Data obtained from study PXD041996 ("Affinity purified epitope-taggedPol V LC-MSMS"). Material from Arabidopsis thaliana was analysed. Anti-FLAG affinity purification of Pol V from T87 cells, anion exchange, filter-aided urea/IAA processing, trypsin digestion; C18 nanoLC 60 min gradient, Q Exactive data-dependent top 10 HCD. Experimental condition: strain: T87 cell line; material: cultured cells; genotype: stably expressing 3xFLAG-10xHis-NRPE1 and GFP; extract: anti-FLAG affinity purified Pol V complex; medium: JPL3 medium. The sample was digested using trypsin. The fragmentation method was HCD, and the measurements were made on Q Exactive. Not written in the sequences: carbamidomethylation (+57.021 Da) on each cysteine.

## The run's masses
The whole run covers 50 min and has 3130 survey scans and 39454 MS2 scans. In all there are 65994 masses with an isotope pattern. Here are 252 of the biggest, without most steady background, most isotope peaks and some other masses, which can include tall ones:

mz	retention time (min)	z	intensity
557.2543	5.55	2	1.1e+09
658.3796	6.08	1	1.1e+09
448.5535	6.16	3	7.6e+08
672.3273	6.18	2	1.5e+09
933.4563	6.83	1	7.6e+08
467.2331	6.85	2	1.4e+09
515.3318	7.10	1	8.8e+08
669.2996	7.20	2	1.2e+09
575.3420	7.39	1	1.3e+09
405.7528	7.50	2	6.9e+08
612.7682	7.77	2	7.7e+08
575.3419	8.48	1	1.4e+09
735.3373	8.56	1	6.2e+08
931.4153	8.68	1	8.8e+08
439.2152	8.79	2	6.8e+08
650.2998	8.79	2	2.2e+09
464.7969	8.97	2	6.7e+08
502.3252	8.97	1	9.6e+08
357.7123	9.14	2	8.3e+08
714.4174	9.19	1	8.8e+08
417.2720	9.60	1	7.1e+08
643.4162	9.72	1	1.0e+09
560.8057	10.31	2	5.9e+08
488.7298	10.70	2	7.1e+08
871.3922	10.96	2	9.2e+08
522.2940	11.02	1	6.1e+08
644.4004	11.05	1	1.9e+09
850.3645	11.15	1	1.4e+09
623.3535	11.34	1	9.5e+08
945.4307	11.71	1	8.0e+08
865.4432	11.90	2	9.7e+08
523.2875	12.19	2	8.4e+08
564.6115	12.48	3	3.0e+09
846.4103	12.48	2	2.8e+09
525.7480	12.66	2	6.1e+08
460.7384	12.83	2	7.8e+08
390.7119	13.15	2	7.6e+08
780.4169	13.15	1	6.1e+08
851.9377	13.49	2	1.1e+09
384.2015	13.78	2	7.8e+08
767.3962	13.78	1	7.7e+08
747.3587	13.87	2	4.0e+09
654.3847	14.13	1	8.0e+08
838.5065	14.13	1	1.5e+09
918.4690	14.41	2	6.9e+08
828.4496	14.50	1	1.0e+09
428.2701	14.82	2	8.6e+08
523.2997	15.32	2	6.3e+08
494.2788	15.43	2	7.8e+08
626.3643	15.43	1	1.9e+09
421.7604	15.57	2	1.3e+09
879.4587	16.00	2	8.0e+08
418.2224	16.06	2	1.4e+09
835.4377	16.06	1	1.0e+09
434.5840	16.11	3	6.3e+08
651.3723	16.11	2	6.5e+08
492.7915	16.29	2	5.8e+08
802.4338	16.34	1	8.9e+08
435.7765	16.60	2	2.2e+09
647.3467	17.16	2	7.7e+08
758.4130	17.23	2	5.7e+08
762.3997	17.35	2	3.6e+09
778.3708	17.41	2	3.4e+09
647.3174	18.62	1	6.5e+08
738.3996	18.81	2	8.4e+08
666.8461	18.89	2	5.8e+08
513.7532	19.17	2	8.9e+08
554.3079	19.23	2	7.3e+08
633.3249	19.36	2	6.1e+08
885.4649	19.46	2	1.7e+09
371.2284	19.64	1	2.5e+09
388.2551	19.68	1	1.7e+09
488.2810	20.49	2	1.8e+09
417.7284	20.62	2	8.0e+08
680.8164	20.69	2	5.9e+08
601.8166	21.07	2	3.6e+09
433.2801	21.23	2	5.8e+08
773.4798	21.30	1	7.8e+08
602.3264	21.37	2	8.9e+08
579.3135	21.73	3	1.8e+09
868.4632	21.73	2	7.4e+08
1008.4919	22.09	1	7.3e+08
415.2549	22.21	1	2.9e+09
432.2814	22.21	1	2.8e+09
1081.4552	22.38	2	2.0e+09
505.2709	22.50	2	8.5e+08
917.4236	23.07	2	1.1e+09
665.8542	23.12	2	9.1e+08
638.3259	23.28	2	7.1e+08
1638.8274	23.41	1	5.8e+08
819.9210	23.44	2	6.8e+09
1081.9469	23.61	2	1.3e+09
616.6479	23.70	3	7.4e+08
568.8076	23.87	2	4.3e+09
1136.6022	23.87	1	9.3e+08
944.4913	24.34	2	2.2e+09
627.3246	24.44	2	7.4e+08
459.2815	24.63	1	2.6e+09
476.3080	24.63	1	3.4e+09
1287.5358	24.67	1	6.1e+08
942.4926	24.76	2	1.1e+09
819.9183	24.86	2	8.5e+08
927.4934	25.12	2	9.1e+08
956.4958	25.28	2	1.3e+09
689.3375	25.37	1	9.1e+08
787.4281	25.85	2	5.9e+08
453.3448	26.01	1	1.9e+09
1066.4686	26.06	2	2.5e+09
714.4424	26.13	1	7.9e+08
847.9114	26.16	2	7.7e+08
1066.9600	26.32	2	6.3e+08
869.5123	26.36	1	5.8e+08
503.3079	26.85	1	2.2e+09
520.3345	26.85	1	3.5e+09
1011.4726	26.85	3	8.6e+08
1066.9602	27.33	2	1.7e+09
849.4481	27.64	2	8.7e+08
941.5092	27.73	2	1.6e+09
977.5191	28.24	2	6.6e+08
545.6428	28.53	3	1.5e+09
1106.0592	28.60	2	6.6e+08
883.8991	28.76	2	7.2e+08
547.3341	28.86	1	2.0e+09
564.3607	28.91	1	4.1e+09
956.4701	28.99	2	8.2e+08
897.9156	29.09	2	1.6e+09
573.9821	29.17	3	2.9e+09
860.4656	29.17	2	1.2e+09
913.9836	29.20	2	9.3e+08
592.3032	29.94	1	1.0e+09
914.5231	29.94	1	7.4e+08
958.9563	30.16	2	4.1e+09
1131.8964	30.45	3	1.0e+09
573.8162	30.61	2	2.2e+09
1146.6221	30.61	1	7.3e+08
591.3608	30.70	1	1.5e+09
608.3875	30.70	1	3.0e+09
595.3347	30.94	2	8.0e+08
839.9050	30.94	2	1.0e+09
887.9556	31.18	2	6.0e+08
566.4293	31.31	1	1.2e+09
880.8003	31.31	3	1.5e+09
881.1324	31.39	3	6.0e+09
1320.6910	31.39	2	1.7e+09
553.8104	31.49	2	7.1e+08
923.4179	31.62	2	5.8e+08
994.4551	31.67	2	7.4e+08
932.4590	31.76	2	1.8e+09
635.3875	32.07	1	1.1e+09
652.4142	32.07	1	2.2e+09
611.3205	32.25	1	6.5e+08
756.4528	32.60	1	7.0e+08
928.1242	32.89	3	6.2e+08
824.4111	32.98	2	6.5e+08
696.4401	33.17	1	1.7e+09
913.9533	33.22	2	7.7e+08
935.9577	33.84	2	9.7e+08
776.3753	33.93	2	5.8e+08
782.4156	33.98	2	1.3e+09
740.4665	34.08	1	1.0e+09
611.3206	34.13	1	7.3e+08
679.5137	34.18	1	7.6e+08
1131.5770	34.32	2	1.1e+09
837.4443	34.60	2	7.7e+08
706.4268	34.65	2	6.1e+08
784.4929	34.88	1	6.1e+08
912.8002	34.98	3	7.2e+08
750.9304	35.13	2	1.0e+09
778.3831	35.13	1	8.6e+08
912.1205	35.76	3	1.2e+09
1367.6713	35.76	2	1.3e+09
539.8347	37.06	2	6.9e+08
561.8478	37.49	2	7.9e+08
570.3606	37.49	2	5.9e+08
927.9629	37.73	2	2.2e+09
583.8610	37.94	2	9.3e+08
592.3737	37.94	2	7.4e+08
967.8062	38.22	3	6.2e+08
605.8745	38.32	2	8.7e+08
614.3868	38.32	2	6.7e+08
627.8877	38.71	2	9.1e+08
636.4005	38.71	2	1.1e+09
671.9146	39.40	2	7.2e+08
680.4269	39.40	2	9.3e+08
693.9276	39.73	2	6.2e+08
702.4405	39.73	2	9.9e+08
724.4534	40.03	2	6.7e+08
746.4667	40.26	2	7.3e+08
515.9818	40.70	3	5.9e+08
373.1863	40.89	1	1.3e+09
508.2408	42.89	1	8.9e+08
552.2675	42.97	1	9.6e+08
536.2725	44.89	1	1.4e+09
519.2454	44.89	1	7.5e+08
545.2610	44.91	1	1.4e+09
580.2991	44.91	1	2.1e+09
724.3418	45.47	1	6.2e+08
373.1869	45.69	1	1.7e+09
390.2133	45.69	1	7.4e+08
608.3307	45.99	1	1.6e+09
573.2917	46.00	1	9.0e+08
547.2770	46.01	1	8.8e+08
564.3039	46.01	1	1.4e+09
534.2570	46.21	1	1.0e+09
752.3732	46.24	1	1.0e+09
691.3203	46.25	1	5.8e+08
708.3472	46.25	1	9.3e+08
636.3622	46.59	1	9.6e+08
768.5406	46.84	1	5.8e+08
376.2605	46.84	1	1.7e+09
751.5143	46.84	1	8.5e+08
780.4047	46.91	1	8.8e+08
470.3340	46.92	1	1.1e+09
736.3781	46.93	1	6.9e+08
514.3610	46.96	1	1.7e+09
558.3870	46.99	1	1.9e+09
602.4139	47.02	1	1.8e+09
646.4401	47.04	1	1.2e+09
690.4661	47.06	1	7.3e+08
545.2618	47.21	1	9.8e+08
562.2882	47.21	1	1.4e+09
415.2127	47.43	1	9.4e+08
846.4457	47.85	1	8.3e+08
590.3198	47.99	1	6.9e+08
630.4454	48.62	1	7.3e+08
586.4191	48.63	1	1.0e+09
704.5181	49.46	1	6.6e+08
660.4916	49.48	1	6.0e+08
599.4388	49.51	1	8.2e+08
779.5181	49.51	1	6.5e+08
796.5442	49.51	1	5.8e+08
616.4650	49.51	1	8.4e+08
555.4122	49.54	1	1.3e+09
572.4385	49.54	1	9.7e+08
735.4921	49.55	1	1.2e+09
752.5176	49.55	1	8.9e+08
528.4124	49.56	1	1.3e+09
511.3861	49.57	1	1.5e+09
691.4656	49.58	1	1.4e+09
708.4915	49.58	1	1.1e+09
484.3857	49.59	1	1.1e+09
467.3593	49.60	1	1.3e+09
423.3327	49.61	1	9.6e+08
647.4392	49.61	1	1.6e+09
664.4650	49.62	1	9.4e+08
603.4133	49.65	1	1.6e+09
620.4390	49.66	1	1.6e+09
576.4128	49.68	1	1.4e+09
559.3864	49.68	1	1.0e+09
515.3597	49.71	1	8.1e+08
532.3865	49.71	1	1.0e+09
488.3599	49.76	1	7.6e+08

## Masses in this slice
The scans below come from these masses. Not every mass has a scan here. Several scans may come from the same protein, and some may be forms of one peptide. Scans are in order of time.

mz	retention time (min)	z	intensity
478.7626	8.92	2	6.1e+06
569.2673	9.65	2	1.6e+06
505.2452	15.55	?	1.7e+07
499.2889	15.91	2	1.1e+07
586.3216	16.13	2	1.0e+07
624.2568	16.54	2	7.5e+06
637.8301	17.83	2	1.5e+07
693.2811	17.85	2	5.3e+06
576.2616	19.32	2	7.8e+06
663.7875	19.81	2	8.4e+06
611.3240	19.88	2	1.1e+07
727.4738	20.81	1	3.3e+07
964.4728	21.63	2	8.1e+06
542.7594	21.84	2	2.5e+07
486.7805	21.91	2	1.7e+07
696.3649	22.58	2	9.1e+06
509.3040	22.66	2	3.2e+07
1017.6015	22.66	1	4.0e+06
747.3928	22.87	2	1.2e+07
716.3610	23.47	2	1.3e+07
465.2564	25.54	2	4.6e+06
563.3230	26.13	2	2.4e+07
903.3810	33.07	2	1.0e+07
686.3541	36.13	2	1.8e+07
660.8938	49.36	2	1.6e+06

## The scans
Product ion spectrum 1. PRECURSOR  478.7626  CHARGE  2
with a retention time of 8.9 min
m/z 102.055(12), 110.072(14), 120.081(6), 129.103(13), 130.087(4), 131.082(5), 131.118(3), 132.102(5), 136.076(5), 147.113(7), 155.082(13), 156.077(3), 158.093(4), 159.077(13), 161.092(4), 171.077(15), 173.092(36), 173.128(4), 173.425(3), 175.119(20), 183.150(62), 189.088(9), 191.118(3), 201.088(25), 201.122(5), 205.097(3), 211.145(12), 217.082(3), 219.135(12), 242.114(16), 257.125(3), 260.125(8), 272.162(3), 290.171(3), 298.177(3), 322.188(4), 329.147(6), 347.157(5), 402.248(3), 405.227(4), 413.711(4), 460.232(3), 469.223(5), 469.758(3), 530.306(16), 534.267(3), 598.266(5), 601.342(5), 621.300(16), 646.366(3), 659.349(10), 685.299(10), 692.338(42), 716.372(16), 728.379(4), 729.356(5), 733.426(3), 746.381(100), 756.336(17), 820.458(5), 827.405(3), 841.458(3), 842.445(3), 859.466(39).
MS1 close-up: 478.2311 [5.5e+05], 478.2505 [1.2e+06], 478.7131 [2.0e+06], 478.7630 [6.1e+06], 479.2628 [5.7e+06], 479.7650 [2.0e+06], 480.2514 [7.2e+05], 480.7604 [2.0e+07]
Annotation:
mz,ion
746.381,y6
183.150,a2
859.466,y7
175.119,y1
530.306,y4
211.145,b2
102.055,immonium E
659.349,y5
189.088,internal-SE-CO
729.356,y6-NH3
158.093,y1-NH3
298.177,b3
257.125,internal-QQ
842.445,y7-NH3
402.248,y3
217.082,internal-SE
469.758,prec-H2O++
841.458,y7-H2O
Hits:
1) PLSEQQVR | confident, 99%
From: Serine/threonine-protein phosphatase PP2A-3 catalytic subunit (PP2A3, Q07100) (or a close relative)

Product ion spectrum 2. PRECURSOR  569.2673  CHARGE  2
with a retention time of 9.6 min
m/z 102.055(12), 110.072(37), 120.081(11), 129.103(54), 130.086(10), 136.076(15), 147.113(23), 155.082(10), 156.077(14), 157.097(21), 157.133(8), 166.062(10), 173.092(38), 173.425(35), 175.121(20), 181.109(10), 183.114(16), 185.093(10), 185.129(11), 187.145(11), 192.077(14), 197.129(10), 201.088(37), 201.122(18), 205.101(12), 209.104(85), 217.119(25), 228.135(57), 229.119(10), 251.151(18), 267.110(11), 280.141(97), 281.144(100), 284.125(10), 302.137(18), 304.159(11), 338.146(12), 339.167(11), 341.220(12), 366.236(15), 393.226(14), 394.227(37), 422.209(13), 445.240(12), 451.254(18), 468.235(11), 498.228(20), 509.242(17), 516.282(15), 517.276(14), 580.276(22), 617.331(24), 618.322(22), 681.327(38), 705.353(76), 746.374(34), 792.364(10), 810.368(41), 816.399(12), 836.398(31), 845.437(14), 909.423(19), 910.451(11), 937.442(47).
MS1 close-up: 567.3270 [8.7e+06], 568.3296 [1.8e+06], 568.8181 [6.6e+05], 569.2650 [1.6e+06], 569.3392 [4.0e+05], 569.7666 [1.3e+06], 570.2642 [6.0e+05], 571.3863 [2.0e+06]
Annotation:
mz,ion
705.353,y6
937.442,y8
173.092,a2
201.088,b2
836.398,y7
618.322,y5
175.121,y1
302.137,b3
517.276,y4
102.055,immonium E
304.159,y2
284.125,b3-H2O
Hits:
1) AETMSTNVER | confident, 99%
From: Protein HLB1 (HLB1, Q9FHY8)

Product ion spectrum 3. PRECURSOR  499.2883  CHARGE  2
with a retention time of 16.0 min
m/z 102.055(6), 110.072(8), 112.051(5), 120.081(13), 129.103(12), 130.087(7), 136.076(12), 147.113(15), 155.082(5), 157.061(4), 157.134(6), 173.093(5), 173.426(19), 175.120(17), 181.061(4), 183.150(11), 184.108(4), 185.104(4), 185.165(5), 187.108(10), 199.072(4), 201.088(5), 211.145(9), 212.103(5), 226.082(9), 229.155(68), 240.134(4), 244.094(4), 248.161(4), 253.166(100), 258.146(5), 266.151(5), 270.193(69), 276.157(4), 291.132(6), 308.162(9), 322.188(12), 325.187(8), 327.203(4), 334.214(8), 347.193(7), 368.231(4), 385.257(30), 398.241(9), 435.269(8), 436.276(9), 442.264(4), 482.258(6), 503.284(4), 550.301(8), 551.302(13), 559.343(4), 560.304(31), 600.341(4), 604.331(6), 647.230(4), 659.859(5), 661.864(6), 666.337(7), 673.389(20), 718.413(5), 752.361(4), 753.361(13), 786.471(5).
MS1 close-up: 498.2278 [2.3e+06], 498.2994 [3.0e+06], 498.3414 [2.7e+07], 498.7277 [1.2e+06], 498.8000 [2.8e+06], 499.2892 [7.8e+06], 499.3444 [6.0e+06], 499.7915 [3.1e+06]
Annotation:
mz,ion
560.304,y6
673.389,y7
147.113,y1
129.103,y1-H2O
308.162,b3-NH3
325.187,b3
130.087,y1-NH3
347.193,y3
102.055,immonium E
786.471,y8
212.103,b2
258.146,y2-H2O
503.284,y5
276.157,y2
184.108,a2
442.264,y9++
Hits:
1) NPILGGVAEK | confident, 99%
From: Aldo-keto reductase family 4 member C10 (AKR4C10, Q84TF0)

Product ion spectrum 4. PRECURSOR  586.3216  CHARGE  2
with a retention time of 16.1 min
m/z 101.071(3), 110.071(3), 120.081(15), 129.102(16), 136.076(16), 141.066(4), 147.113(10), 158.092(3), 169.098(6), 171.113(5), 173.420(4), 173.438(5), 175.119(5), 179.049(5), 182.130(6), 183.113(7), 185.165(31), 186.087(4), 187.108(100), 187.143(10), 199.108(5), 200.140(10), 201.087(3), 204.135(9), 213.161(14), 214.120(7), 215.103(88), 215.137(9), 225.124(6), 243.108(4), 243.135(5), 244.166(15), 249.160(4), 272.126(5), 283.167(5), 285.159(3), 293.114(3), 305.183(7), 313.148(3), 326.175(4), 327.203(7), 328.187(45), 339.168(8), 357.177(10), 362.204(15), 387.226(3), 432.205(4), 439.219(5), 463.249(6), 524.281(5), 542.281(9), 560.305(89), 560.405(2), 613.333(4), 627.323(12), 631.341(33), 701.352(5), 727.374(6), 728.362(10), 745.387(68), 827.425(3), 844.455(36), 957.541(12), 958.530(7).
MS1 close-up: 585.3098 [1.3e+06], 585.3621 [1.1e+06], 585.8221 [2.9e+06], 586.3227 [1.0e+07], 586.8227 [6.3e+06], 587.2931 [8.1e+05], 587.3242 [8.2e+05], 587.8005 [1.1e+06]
Annotation:
mz,ion
187.108,a2
560.305,y6
215.103,b2
745.387,y8
328.187,b3
844.455,y9
631.341,y7
185.165,internal-VL-CO
129.102,y1-H2O
362.204,y4
213.161,internal-VL
957.541,y10
147.113,y1
357.177,internal-PTGT
728.362,y8-NH3
204.135,y2
214.120,internal-VN
305.183,y3
327.203,internal-LVN
169.098,internal-AP
463.249,y5
727.374,y8-H2O
199.108,internal-PT
171.113,internal-PT-CO
613.333,y7-H2O
186.087,internal-NA
827.425,y9-NH3
158.092,internal-NA-CO
Hits:
1) DVLVNAPTGTGK | confident, 99%
From: DEAD-box ATP-dependent RNA helicase 17 (RH17, Q7XJN0)

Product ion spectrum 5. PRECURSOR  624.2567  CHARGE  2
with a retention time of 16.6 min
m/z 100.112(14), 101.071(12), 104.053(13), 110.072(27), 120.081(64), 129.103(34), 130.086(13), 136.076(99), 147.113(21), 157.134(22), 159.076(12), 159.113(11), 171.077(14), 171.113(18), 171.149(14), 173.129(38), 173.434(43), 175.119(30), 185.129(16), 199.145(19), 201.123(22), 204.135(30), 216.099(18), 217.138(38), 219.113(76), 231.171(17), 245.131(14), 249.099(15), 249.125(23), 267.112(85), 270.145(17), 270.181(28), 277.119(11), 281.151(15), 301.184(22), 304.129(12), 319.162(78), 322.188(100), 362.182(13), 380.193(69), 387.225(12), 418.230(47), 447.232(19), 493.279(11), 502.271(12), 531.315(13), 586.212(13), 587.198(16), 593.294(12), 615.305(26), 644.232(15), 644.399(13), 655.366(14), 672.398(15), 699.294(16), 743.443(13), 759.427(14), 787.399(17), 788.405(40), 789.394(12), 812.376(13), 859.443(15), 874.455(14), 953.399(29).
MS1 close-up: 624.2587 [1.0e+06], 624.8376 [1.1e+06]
Annotation:
mz,ion
136.076,immonium Y
267.112,a2
120.081,immonium F
129.103,y1-H2O
953.399,y7
110.072,immonium H
147.113,y1
447.232,y3
362.182,y5++
104.053,immonium M
130.086,y1-NH3
Hits:
1) YMDDFEHYK | probable, 95%
From: Beta carbonic anhydrase 5, chloroplastic (BCA5, Q94CE3)

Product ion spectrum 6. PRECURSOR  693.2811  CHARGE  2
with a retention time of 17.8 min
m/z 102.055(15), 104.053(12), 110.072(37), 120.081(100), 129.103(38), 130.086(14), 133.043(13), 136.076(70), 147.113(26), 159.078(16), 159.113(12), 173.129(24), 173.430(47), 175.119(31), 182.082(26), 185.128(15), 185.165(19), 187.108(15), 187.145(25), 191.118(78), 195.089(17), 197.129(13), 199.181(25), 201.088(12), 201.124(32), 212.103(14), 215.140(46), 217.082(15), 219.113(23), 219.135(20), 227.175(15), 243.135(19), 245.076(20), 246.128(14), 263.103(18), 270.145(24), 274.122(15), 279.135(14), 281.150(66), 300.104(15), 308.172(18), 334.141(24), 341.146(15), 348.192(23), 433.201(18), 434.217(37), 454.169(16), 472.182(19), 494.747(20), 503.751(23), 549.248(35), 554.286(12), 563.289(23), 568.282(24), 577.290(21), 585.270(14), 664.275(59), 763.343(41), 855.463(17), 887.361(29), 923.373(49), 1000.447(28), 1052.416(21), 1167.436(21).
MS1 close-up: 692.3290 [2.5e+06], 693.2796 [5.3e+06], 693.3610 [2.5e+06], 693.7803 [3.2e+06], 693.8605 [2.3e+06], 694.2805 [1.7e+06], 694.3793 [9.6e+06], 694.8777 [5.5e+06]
Annotation:
mz,ion
120.081,immonium F
191.118,a2
664.275,y5
923.373,y7
763.343,y6
434.217,y3
549.248,y4
175.119,y1
334.141,b3
219.113,b2
1052.416,y8
1167.436,y9
102.055,immonium E
133.043,immonium C(cam)
104.053,immonium M
Hits:
1) AFDECVDDMQR | confident, 99%
From: Protein phosphatase inhibitor 2 (I-2, Q9LTK0)

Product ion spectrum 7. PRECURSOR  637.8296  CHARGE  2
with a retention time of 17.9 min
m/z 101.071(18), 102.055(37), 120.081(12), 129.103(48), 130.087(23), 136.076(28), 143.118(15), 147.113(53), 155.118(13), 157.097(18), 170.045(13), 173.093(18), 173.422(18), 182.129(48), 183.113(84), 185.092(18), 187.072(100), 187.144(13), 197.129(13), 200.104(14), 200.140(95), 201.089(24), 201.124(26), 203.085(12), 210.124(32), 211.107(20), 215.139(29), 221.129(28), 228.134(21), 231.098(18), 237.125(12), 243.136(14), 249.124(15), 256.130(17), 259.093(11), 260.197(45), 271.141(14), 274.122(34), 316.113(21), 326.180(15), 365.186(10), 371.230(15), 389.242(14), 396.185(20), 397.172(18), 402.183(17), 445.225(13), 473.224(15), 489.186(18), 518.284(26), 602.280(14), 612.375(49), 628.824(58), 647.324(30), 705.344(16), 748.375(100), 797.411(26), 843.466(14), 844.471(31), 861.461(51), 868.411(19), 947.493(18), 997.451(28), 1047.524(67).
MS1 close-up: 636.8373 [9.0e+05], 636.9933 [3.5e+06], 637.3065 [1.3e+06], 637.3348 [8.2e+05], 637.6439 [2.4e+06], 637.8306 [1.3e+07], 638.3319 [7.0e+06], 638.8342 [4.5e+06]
Annotation:
mz,ion
748.375,y6
187.072,internal-GE
200.140,a2
1047.524,y9
628.824,prec-H2O++
147.113,y1
861.461,y7
129.103,y1-H2O
260.197,y2
102.055,immonium E
210.124,b2-H2O
647.324,y5
215.139,internal-IT
997.451,b9-H2O
518.284,y4
130.087,y1-NH3
228.134,b2
396.185,b4-H2O
211.107,b2-NH3
868.411,b8-H2O
489.186,internal-TEEE
397.172,b4-NH3
101.071,a1
157.097,internal-VG
231.098,internal-TE
371.230,y3-H2O
473.224,internal-EITE
389.242,y3
243.136,internal-EI
197.129,internal-IT-H2O
187.144,internal-IT-CO
259.093,internal-EE
Hits:
1) QVGEITEEELK | confident, 99%
From: Membrane steroid-binding protein 1 (MSBP1, Q9XFM6)

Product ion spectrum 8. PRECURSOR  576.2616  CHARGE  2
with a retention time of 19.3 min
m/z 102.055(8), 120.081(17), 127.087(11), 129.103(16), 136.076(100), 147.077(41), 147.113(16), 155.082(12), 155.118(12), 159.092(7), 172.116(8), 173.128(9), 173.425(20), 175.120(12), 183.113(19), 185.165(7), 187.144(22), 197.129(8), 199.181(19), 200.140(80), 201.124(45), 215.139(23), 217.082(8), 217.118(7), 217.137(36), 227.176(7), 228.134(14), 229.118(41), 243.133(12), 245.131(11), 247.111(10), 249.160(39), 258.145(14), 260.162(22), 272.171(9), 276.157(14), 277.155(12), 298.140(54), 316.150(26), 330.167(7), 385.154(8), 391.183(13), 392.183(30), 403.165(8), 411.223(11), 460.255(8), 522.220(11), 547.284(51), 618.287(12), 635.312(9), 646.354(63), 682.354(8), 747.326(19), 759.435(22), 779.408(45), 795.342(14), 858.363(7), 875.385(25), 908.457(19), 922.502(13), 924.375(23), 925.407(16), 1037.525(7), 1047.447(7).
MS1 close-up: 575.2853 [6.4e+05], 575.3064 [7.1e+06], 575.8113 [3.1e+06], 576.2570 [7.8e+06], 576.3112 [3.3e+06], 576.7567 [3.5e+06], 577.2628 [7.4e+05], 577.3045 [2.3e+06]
Annotation:
mz,ion
200.140,a2
924.375,y7
129.103,y1-H2O
147.113,y1
258.145,y2-H2O
795.342,y6
228.134,b2
276.157,y2
391.183,y3
618.287,y5-NH3
522.220,y4
635.312,y5
102.055,immonium E
858.363,b7-H2O
Hits:
1) NIECLMDEK | probable, 95%
From: Heat shock 70 kDa protein 14 (HSP70-14, Q9S7C0)

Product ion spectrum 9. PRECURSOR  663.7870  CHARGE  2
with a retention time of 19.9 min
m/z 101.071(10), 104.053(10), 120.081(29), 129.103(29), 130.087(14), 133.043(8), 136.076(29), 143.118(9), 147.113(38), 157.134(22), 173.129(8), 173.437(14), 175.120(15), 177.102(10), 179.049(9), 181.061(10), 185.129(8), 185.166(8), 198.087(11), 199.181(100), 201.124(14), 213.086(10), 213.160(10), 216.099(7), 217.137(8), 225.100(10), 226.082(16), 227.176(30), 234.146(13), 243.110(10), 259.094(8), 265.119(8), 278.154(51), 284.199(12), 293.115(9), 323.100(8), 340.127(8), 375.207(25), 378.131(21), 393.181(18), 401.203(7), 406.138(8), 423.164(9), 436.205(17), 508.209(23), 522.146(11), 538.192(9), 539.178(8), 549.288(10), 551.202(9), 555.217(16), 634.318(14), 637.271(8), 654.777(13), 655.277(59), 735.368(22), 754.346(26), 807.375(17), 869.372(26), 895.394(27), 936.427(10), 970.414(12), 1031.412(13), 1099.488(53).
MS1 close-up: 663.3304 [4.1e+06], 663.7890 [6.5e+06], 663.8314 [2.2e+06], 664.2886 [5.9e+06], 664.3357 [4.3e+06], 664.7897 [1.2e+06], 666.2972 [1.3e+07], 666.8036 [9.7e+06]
Annotation:
mz,ion
655.277,y5
278.154,y2
147.113,y1
129.103,y1-H2O
120.081,immonium F
869.372,y7
754.346,y6
508.209,y4
378.131,internal-FDD
393.181,y3
226.082,b2-NH3
555.217,b5-H2O
130.087,y1-NH3
654.777,prec-H2O++
1031.412,b9-H2O
970.414,y8
225.100,b2-H2O
101.071,a1
243.110,b2
104.053,immonium M
637.271,y5-H2O
340.127,b3-NH3
Hits:
1) QNNTDVFDDMK | confident, 99%
From: Beta carbonic anhydrase 5, chloroplastic (BCA5, Q94CE3)

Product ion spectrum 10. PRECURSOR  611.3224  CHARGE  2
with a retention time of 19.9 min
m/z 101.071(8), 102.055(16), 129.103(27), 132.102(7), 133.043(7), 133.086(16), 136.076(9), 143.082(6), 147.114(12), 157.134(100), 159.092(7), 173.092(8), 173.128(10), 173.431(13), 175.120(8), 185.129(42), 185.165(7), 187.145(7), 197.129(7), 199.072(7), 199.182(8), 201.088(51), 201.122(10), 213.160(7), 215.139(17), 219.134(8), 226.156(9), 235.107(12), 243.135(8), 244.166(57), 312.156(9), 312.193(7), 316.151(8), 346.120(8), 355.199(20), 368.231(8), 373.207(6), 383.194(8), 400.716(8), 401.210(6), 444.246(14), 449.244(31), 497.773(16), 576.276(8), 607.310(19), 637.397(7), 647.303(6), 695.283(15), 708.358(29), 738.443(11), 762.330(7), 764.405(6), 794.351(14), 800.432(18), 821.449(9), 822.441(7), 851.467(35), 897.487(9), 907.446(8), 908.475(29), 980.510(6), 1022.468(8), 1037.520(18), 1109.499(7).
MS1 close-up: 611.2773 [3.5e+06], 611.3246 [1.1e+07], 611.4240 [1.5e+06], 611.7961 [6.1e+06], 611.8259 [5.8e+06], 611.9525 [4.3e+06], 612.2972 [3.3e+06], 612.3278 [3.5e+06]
Annotation:
mz,ion
157.134,a2
244.166,y2
201.088,internal-AE
185.129,b2
449.244,internal-LTYA
708.358,y6
908.475,y8
129.103,y1-H2O
355.199,y3-H2O
607.310,y5
1037.520,y9
215.139,internal-LT
102.055,immonium E
444.246,y4
147.114,y1
235.107,internal-YA
136.076,immonium Y
821.449,y7
226.156,y2-H2O
243.135,internal-LE
173.092,internal-AE-CO
383.194,b4-H2O
187.145,internal-LT-CO
197.129,internal-LT-H2O
373.207,y3
Hits:
1) ALESLTYAEPK | confident, 99%
From: DEAD-box ATP-dependent RNA helicase 17 (RH17, Q7XJN0)
Probably mixed in: ISDLVCQMEK [z=2] - b2 201.122, b3 316.151, y5 695.283, y6 794.351, y7 907.446, y8 1022.468, y9 1109.499

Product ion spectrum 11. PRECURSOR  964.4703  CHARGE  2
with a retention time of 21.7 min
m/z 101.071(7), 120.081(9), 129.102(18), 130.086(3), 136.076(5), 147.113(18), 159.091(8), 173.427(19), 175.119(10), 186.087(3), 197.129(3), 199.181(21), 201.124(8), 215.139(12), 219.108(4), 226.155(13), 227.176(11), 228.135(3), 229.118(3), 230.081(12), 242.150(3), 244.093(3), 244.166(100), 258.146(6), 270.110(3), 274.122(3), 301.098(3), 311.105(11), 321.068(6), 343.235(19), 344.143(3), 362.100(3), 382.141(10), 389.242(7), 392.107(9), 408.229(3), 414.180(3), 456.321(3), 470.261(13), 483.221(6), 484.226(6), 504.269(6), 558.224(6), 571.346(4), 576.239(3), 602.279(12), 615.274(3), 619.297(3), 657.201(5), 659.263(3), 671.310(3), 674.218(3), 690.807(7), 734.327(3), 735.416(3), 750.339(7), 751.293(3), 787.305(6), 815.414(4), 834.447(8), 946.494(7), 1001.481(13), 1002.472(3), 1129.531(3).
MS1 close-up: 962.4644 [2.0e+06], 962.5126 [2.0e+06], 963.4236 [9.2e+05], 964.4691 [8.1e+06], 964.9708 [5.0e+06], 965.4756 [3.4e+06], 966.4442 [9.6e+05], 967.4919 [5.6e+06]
Annotation:
mz,ion
244.166,y2
199.181,a2
343.235,y3
129.102,y1-H2O
147.113,y1
1001.481,y9
226.155,y2-H2O
227.176,b2
101.071,immonium Q
258.146,internal-LGS
571.346,y5
815.414,y7
456.321,y4
344.143,internal-DDI
130.086,y1-NH3
1129.531,y10
Hits:
1) LLGSGQNEQGEEDDIVPK | confident, 99%
From: DEAD-box ATP-dependent RNA helicase 17 (RH17, Q7XJN0)

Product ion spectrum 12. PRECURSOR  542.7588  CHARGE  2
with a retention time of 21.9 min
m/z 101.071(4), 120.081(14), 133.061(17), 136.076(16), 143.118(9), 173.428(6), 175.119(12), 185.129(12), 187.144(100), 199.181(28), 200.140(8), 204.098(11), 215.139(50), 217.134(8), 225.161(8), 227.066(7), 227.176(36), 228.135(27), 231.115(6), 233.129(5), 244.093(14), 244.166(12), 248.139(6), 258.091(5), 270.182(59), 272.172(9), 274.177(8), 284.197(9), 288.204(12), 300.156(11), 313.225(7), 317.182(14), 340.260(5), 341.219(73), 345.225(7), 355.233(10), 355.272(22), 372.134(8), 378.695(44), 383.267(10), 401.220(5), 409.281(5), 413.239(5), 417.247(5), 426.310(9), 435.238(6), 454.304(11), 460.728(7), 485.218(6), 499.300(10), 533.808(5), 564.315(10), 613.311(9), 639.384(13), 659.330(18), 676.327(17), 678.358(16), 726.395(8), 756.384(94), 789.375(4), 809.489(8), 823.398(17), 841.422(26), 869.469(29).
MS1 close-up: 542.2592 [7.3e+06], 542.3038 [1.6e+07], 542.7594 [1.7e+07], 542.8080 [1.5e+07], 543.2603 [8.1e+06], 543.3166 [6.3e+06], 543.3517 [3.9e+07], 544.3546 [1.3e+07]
Annotation:
mz,ion
841.422,y6
678.358,y5
136.076,immonium Y
120.081,immonium F
244.093,b2
175.119,y1
288.204,y2
564.315,y4
227.066,b2-NH3
417.247,y3
101.071,immonium Q
Hits:
1) DQYNFEIR | probable, 90%
From: Thioredoxin superfamily protein (PDI, A0A1P8BCR2)
Probably mixed in: QFGIGGALPPK [z=2] - y2 244.166, y3 341.219, y4 454.304, y7 639.384, y9 809.489

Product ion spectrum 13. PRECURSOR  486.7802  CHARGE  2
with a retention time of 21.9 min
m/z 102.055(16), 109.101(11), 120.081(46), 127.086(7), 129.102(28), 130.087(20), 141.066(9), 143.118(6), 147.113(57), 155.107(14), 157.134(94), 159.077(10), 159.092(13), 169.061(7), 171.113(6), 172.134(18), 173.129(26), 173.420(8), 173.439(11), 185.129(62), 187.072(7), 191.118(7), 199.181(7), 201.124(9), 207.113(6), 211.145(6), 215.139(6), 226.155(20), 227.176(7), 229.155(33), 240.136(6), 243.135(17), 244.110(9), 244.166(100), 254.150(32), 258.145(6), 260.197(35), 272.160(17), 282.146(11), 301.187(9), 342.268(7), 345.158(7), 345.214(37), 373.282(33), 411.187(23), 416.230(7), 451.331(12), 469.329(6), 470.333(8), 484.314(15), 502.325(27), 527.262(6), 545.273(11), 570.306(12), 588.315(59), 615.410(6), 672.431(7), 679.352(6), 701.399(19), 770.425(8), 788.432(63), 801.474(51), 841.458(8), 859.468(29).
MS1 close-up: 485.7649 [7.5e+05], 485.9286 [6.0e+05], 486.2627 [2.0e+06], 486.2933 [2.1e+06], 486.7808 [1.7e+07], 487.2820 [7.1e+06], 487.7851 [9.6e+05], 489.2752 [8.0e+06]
Annotation:
mz,ion
244.166,y2
157.134,a2
788.432,y7
185.129,b2
588.315,y5
147.113,y1
345.214,y3
254.150,b3-H2O
859.468,y8
129.102,y1-H2O
173.129,internal-SL-CO
130.087,y1-NH3
226.155,y2-H2O
701.399,y6
272.160,b3
159.092,immonium W
570.306,y5-H2O
159.077,internal-AS
201.124,internal-SL
244.110,internal-GW
141.066,internal-AS-H2O
770.425,y7-H2O
841.458,y8-H2O
345.158,internal-GWT
143.118,internal-LG-CO
240.136,internal-SLG-H2O
171.113,internal-LG
258.145,internal-SLG
Hits:
1) LASLGWTPK | confident, 99%
From: Nascent polypeptide-associated complex subunit beta (AT9943_LOCUS1548, A0A7G2DUG9) (or a close relative)

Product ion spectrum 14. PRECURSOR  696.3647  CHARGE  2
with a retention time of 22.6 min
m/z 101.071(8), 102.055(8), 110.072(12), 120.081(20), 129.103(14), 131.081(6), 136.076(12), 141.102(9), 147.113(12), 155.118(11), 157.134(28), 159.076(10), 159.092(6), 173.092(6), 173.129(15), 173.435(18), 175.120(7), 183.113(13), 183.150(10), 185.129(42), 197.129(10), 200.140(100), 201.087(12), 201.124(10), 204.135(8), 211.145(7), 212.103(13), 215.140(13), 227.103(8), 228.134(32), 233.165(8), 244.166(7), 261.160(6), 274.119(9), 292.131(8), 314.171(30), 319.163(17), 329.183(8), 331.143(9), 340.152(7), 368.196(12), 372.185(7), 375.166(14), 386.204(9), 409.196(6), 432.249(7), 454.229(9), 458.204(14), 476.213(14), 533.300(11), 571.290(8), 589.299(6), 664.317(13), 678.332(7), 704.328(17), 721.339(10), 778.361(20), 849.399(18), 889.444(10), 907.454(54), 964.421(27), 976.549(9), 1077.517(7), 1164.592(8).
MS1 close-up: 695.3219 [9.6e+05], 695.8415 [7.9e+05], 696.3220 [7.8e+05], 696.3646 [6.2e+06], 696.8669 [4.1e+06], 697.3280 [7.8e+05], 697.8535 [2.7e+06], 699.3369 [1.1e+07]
Annotation:
mz,ion
200.140,a2
907.454,y8
228.134,b2
319.163,y3
704.328,internal-PNYTIN[Deamidated]
375.166,internal-PNY
476.213,internal-PNYT
129.103,y1-H2O
368.196,b4-H2O
147.113,y1
136.076,immonium Y
533.300,y5
889.444,y8-H2O
454.229,y8++
386.204,b4
329.183,b3
1164.592,y11
204.135,y2
432.249,y4
589.299,internal-PNYTI
Hits:
1) NITGVPNYTIN[Deamidated]GK | confident, 99%
From: Thioredoxin superfamily protein (PDI, A0A1P8BCR2)

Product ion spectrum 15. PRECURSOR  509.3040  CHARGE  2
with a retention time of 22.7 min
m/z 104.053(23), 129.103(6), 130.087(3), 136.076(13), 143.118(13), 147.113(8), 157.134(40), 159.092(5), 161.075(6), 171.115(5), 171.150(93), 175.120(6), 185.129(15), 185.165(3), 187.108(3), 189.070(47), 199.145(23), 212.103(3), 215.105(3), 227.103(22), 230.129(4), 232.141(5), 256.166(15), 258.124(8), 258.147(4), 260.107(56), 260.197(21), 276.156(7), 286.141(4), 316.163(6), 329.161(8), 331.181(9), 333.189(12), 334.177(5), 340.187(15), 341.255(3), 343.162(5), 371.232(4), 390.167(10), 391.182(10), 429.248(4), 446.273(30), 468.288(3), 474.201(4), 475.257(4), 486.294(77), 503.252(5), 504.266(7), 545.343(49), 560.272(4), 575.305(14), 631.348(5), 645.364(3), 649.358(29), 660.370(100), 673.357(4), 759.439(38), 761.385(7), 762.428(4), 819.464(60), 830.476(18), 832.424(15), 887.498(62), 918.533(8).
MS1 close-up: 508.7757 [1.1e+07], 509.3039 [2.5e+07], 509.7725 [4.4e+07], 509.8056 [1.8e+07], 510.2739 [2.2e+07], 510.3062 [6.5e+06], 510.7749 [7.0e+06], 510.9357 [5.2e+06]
Annotation:
mz,ion
171.150,a2
486.294,y4
819.464,y7
649.358,y5
199.145,b2
260.197,y2
340.187,internal-PEI
256.166,b3
136.076,immonium Y
390.167,internal-YPE
918.533,y8
147.113,y1
129.103,y1-H2O
334.177,internal-GIY
503.252,internal-IYPE
631.348,y5-H2O
371.232,y3-H2O
130.087,y1-NH3
468.288,y4-H2O
Hits:
1) VVGIYPEIK | confident, 99%
From: Glycerophosphodiester phosphodiesterase GDPD5 (GDPD5, Q9C907) (or a close relative)
Probably mixed in: MGAVDVLTGR [z=2] - y1 175.120, b2 189.070, y2 232.141, b3 260.107, y3 333.189, y4 446.273, b5 474.201, y5 545.343, y6 660.370, y7 759.439, y8 830.476, y9 887.498

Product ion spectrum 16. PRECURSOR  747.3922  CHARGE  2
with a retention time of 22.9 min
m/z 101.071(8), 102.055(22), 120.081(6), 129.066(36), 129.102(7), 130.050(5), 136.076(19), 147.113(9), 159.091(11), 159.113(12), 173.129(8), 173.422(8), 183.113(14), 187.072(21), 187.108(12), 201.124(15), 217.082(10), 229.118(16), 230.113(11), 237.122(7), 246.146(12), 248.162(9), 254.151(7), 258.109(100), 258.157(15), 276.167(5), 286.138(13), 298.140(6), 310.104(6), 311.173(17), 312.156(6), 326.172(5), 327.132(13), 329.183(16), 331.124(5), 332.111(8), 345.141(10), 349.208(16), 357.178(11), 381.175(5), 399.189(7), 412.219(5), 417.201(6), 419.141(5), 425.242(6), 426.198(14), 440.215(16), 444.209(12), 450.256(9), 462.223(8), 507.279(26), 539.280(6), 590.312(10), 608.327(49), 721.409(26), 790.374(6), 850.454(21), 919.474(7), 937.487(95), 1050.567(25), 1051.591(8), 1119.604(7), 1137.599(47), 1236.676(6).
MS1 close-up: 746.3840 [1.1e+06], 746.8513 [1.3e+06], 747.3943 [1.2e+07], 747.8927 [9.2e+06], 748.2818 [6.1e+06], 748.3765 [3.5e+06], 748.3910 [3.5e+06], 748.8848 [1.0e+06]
Annotation:
mz,ion
258.109,b3
937.487,y9
608.327,y6
1137.599,y11
129.066,b2
507.279,y5
721.409,y7
1050.567,y10
102.055,immonium E
850.454,y8
187.072,internal-GE
329.183,a4
229.118,internal-EV
349.208,y3
201.124,internal-SI
183.113,internal-SI-H2O
426.198,b5-H2O
286.138,internal-GEV
187.108,internal-VS
444.209,b5
159.113,internal-VS-CO
357.178,b4
230.113,a3
217.082,internal-SE
590.312,y6-H2O
450.256,y4
248.162,y2
147.113,y1
173.129,internal-SI-CO
101.071,a2
919.474,y9-H2O
1119.604,y11-H2O
129.102,y1-H2O
417.201,internal-SISE
539.280,b6-H2O
1236.676,y12
Hits:
1) AGEVSISEITGTTTK | confident, 99%
From: Homoserine kinase (HSK, Q8L7R2)

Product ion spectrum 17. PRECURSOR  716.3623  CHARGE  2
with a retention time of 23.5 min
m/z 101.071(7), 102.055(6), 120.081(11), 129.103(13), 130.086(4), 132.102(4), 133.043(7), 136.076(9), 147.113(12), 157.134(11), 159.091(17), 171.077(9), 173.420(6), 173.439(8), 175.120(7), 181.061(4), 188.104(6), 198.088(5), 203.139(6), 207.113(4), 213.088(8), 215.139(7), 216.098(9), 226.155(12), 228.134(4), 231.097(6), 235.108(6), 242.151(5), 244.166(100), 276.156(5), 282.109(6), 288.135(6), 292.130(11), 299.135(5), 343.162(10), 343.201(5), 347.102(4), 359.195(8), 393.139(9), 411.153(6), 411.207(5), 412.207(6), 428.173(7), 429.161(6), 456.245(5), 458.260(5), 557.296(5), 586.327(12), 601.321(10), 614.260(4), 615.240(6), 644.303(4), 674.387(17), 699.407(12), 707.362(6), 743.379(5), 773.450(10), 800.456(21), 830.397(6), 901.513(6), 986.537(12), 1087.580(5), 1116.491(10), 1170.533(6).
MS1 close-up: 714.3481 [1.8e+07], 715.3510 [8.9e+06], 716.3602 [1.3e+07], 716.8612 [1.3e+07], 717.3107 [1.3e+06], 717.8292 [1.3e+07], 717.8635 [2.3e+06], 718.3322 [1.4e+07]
Annotation:
mz,ion
244.166,y2
800.456,y7
159.091,immonium W
129.103,y1-H2O
986.537,y8
147.113,y1
699.407,y6
226.155,y2-H2O
586.327,y5
343.162,internal-QVD
216.098,b2
213.088,internal-DP
359.195,y3
101.071,a1
428.173,b4-H2O
215.139,internal-TI
102.055,immonium E
615.240,b5-NH3
429.161,b4-NH3
707.362,prec-H2O++
1170.533,b10-H2O
288.135,internal-WT
188.104,a2
231.097,internal-TE
198.088,b2-H2O
458.260,y4
456.245,internal-IQVD
343.201,internal-TIQ
299.135,b3-H2O
242.151,internal-IQ
228.134,internal-QV
614.260,b5-H2O
130.086,y1-NH3
Hits:
1) QSTEWTIQVDPK | confident, 99%
From: Tripeptidyl-peptidase 2 (TPP2, F4JVN6)

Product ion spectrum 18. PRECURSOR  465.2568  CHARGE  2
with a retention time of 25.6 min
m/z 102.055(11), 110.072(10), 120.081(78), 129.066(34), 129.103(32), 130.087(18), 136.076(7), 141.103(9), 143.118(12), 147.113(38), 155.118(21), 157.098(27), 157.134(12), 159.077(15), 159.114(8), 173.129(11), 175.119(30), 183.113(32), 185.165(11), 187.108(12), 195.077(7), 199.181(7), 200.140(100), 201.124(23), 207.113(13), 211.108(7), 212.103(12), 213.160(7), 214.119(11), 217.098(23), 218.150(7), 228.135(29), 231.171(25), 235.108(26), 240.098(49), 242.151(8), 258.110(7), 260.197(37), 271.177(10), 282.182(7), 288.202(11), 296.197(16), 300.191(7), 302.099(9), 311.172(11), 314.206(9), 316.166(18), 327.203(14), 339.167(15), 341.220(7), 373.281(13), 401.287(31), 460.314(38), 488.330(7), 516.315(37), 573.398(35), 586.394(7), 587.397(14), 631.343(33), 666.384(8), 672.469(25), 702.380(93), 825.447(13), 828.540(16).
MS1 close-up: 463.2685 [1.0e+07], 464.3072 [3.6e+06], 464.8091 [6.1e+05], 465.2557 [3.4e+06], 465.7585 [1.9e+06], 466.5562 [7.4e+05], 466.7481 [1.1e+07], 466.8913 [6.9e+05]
Annotation:
mz,ion
200.140,a2
702.380,y6
516.315,y4
631.343,y5
401.287,y3
175.119,y1
228.135,b2
288.202,y2
271.177,a3
302.099,internal-ADD
211.108,b2-NH3
Hits:
1) NLADDILR | confident, 99%
From: Cell division protein FtsZ homolog 2-1, chloroplastic (FTSZ2-1, O82533) (or a close relative)

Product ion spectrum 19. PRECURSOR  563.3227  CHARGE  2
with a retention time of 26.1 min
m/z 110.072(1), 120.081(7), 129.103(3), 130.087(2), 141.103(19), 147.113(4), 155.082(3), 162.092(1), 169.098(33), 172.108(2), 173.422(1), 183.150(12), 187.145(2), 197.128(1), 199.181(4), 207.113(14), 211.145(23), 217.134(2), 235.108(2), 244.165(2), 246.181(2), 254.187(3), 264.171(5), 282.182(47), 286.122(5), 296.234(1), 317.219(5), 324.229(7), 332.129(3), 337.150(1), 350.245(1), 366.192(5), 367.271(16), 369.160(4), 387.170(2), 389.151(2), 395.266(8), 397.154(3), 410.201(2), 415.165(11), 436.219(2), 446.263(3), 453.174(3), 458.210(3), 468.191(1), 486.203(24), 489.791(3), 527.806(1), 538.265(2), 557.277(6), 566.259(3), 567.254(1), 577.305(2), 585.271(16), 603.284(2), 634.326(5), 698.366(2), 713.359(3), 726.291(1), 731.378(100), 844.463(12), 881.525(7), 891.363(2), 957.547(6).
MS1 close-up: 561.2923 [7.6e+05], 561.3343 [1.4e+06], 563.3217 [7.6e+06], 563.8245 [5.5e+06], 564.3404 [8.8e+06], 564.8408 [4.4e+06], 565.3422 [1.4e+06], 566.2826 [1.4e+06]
Annotation:
mz,ion
731.378,y7
282.182,b3
169.098,b2
486.203,internal-PGMEA
211.145,internal-PL
141.103,a2
367.271,a4
585.271,internal-PGMEAV
183.150,internal-PL-CO
844.463,y8
415.165,internal-PGME
395.266,b4
324.229,internal-PLI
957.547,y9
317.219,y3
366.192,y7++
634.326,y6
264.171,b3-H2O
286.122,internal-PGM
147.113,y1
446.263,y4
155.082,internal-PG
129.103,y1-H2O
254.187,a3
332.129,internal-MEA
577.305,y5
389.151,internal-GMEA
246.181,y2
130.087,y1-NH3
527.806,y10++
Hits:
1) APLIPGMEAVK | confident, 99%
From: Homoserine kinase (HSK, Q8L7R2)

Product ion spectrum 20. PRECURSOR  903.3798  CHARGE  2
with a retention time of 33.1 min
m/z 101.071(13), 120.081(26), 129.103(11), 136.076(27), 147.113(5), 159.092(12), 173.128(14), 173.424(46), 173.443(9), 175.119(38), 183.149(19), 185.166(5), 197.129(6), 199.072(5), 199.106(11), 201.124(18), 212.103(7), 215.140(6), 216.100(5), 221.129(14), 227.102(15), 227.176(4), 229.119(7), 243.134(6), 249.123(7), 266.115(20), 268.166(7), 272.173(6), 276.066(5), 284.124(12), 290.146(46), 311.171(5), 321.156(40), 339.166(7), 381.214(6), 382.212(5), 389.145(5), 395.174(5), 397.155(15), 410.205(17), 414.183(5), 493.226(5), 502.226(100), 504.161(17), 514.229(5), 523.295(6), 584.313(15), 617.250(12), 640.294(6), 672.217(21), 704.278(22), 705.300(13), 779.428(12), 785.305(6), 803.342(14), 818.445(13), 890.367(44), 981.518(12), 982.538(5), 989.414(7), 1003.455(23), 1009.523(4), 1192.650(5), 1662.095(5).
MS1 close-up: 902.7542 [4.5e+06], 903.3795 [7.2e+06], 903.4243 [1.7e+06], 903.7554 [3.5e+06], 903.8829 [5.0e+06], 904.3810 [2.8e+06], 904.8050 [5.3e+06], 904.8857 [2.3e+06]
Annotation:
mz,ion
502.226,y4
290.146,y2
890.367,y7
175.119,y1
1003.455,y8
704.278,y6
672.217,b6-H2O
266.115,b3-H2O
201.124,internal-DL-CO
504.161,internal-PMCD
397.155,b4-H2O
617.250,y5
159.092,immonium W
284.124,b3
229.119,internal-DL
785.305,b7-H2O
493.226,y8-H2O++
389.145,internal-WSD
276.066,internal-CD
227.176,internal-LL
Hits:
1) EGPMCDLLWSDPDDR | confident, 99%
From: Serine/threonine-protein phosphatase PP2A-3 catalytic subunit (PP2A3, Q07100) (or a close relative)

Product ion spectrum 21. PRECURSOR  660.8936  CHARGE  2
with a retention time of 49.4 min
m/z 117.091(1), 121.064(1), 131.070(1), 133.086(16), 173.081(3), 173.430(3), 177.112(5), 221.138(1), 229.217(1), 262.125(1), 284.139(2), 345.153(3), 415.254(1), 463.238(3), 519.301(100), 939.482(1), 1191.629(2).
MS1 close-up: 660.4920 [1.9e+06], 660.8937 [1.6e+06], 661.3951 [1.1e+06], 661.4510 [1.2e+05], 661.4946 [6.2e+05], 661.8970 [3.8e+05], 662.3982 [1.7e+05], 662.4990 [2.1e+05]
Annotation: -
Hits: no reliable match

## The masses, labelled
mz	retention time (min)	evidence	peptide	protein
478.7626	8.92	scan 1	PLSEQQVR	PP2A3 (or a close relative)
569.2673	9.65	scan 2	AETMSTNVER	HLB1
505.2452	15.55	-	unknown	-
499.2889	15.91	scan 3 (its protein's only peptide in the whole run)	NPILGGVAEK	AKR4C10 (rests on one peptide)
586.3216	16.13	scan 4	DVLVNAPTGTGK	RH17
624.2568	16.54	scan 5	YMDDFEHYK	BCA5
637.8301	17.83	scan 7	QVGEITEEELK	MSBP1
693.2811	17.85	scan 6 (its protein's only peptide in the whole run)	AFDECVDDMQR	I-2 (rests on one peptide)
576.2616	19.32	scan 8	NIECLMDEK	HSP70-14
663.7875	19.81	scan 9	QNNTDVFDDMK	BCA5
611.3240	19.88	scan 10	ALESLTYAEPK	RH17
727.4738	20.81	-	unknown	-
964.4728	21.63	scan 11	LLGSGQNEQGEEDDIVPK	RH17
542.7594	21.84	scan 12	DQYNFEIR	PDI
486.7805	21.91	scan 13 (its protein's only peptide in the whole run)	LASLGWTPK	Nascent polypeptide-associated complex subunit beta (A0A7G2DUG9) (or a close relative) (rests on one peptide)
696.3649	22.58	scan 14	NITGVPNYTIN[Deamidated]GK	PDI
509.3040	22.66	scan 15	VVGIYPEIK	GDPD5 (or a close relative)
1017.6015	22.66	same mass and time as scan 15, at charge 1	VVGIYPEIK	GDPD5 (or a close relative)
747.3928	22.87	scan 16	AGEVSISEITGTTTK	HSK
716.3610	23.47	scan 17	QSTEWTIQVDPK	TPP2
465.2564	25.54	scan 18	NLADDILR	FTSZ2-1 (or a close relative)
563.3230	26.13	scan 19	APLIPGMEAVK	HSK
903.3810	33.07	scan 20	EGPMCDLLWSDPDDR	PP2A3 (or a close relative)
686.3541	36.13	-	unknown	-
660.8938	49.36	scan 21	unknown	-

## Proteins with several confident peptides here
- Scans 1 and 20: 2 peptides of Serine/threonine-protein phosphatase PP2A-3 catalytic subunit (PP2A3, Q07100). These scans cover residues 26-33 and 196-210 of its 313 residues. Each could also come from a close relative.
- Scans 4, 10 and 11: 3 peptides of DEAD-box ATP-dependent RNA helicase 17 (RH17, Q7XJN0). These scans cover residues 69-80, 207-224 and 510-520 of its 609 residues.
- Scans 5 and 9: 2 peptides of Beta carbonic anhydrase 5, chloroplastic (BCA5, Q94CE3). These scans cover residues 76-86 and 97-105 of its 301 residues.
- Scans 12 and 14: 2 peptides of Thioredoxin superfamily protein (PDI, A0A1P8BCR2). These scans cover residues 62-69 and 203-215 of its 236 residues.
- Scans 16 and 19: 2 peptides of Homoserine kinase (HSK, Q8L7R2). These scans cover residues 93-107 and 291-301 of its 370 residues.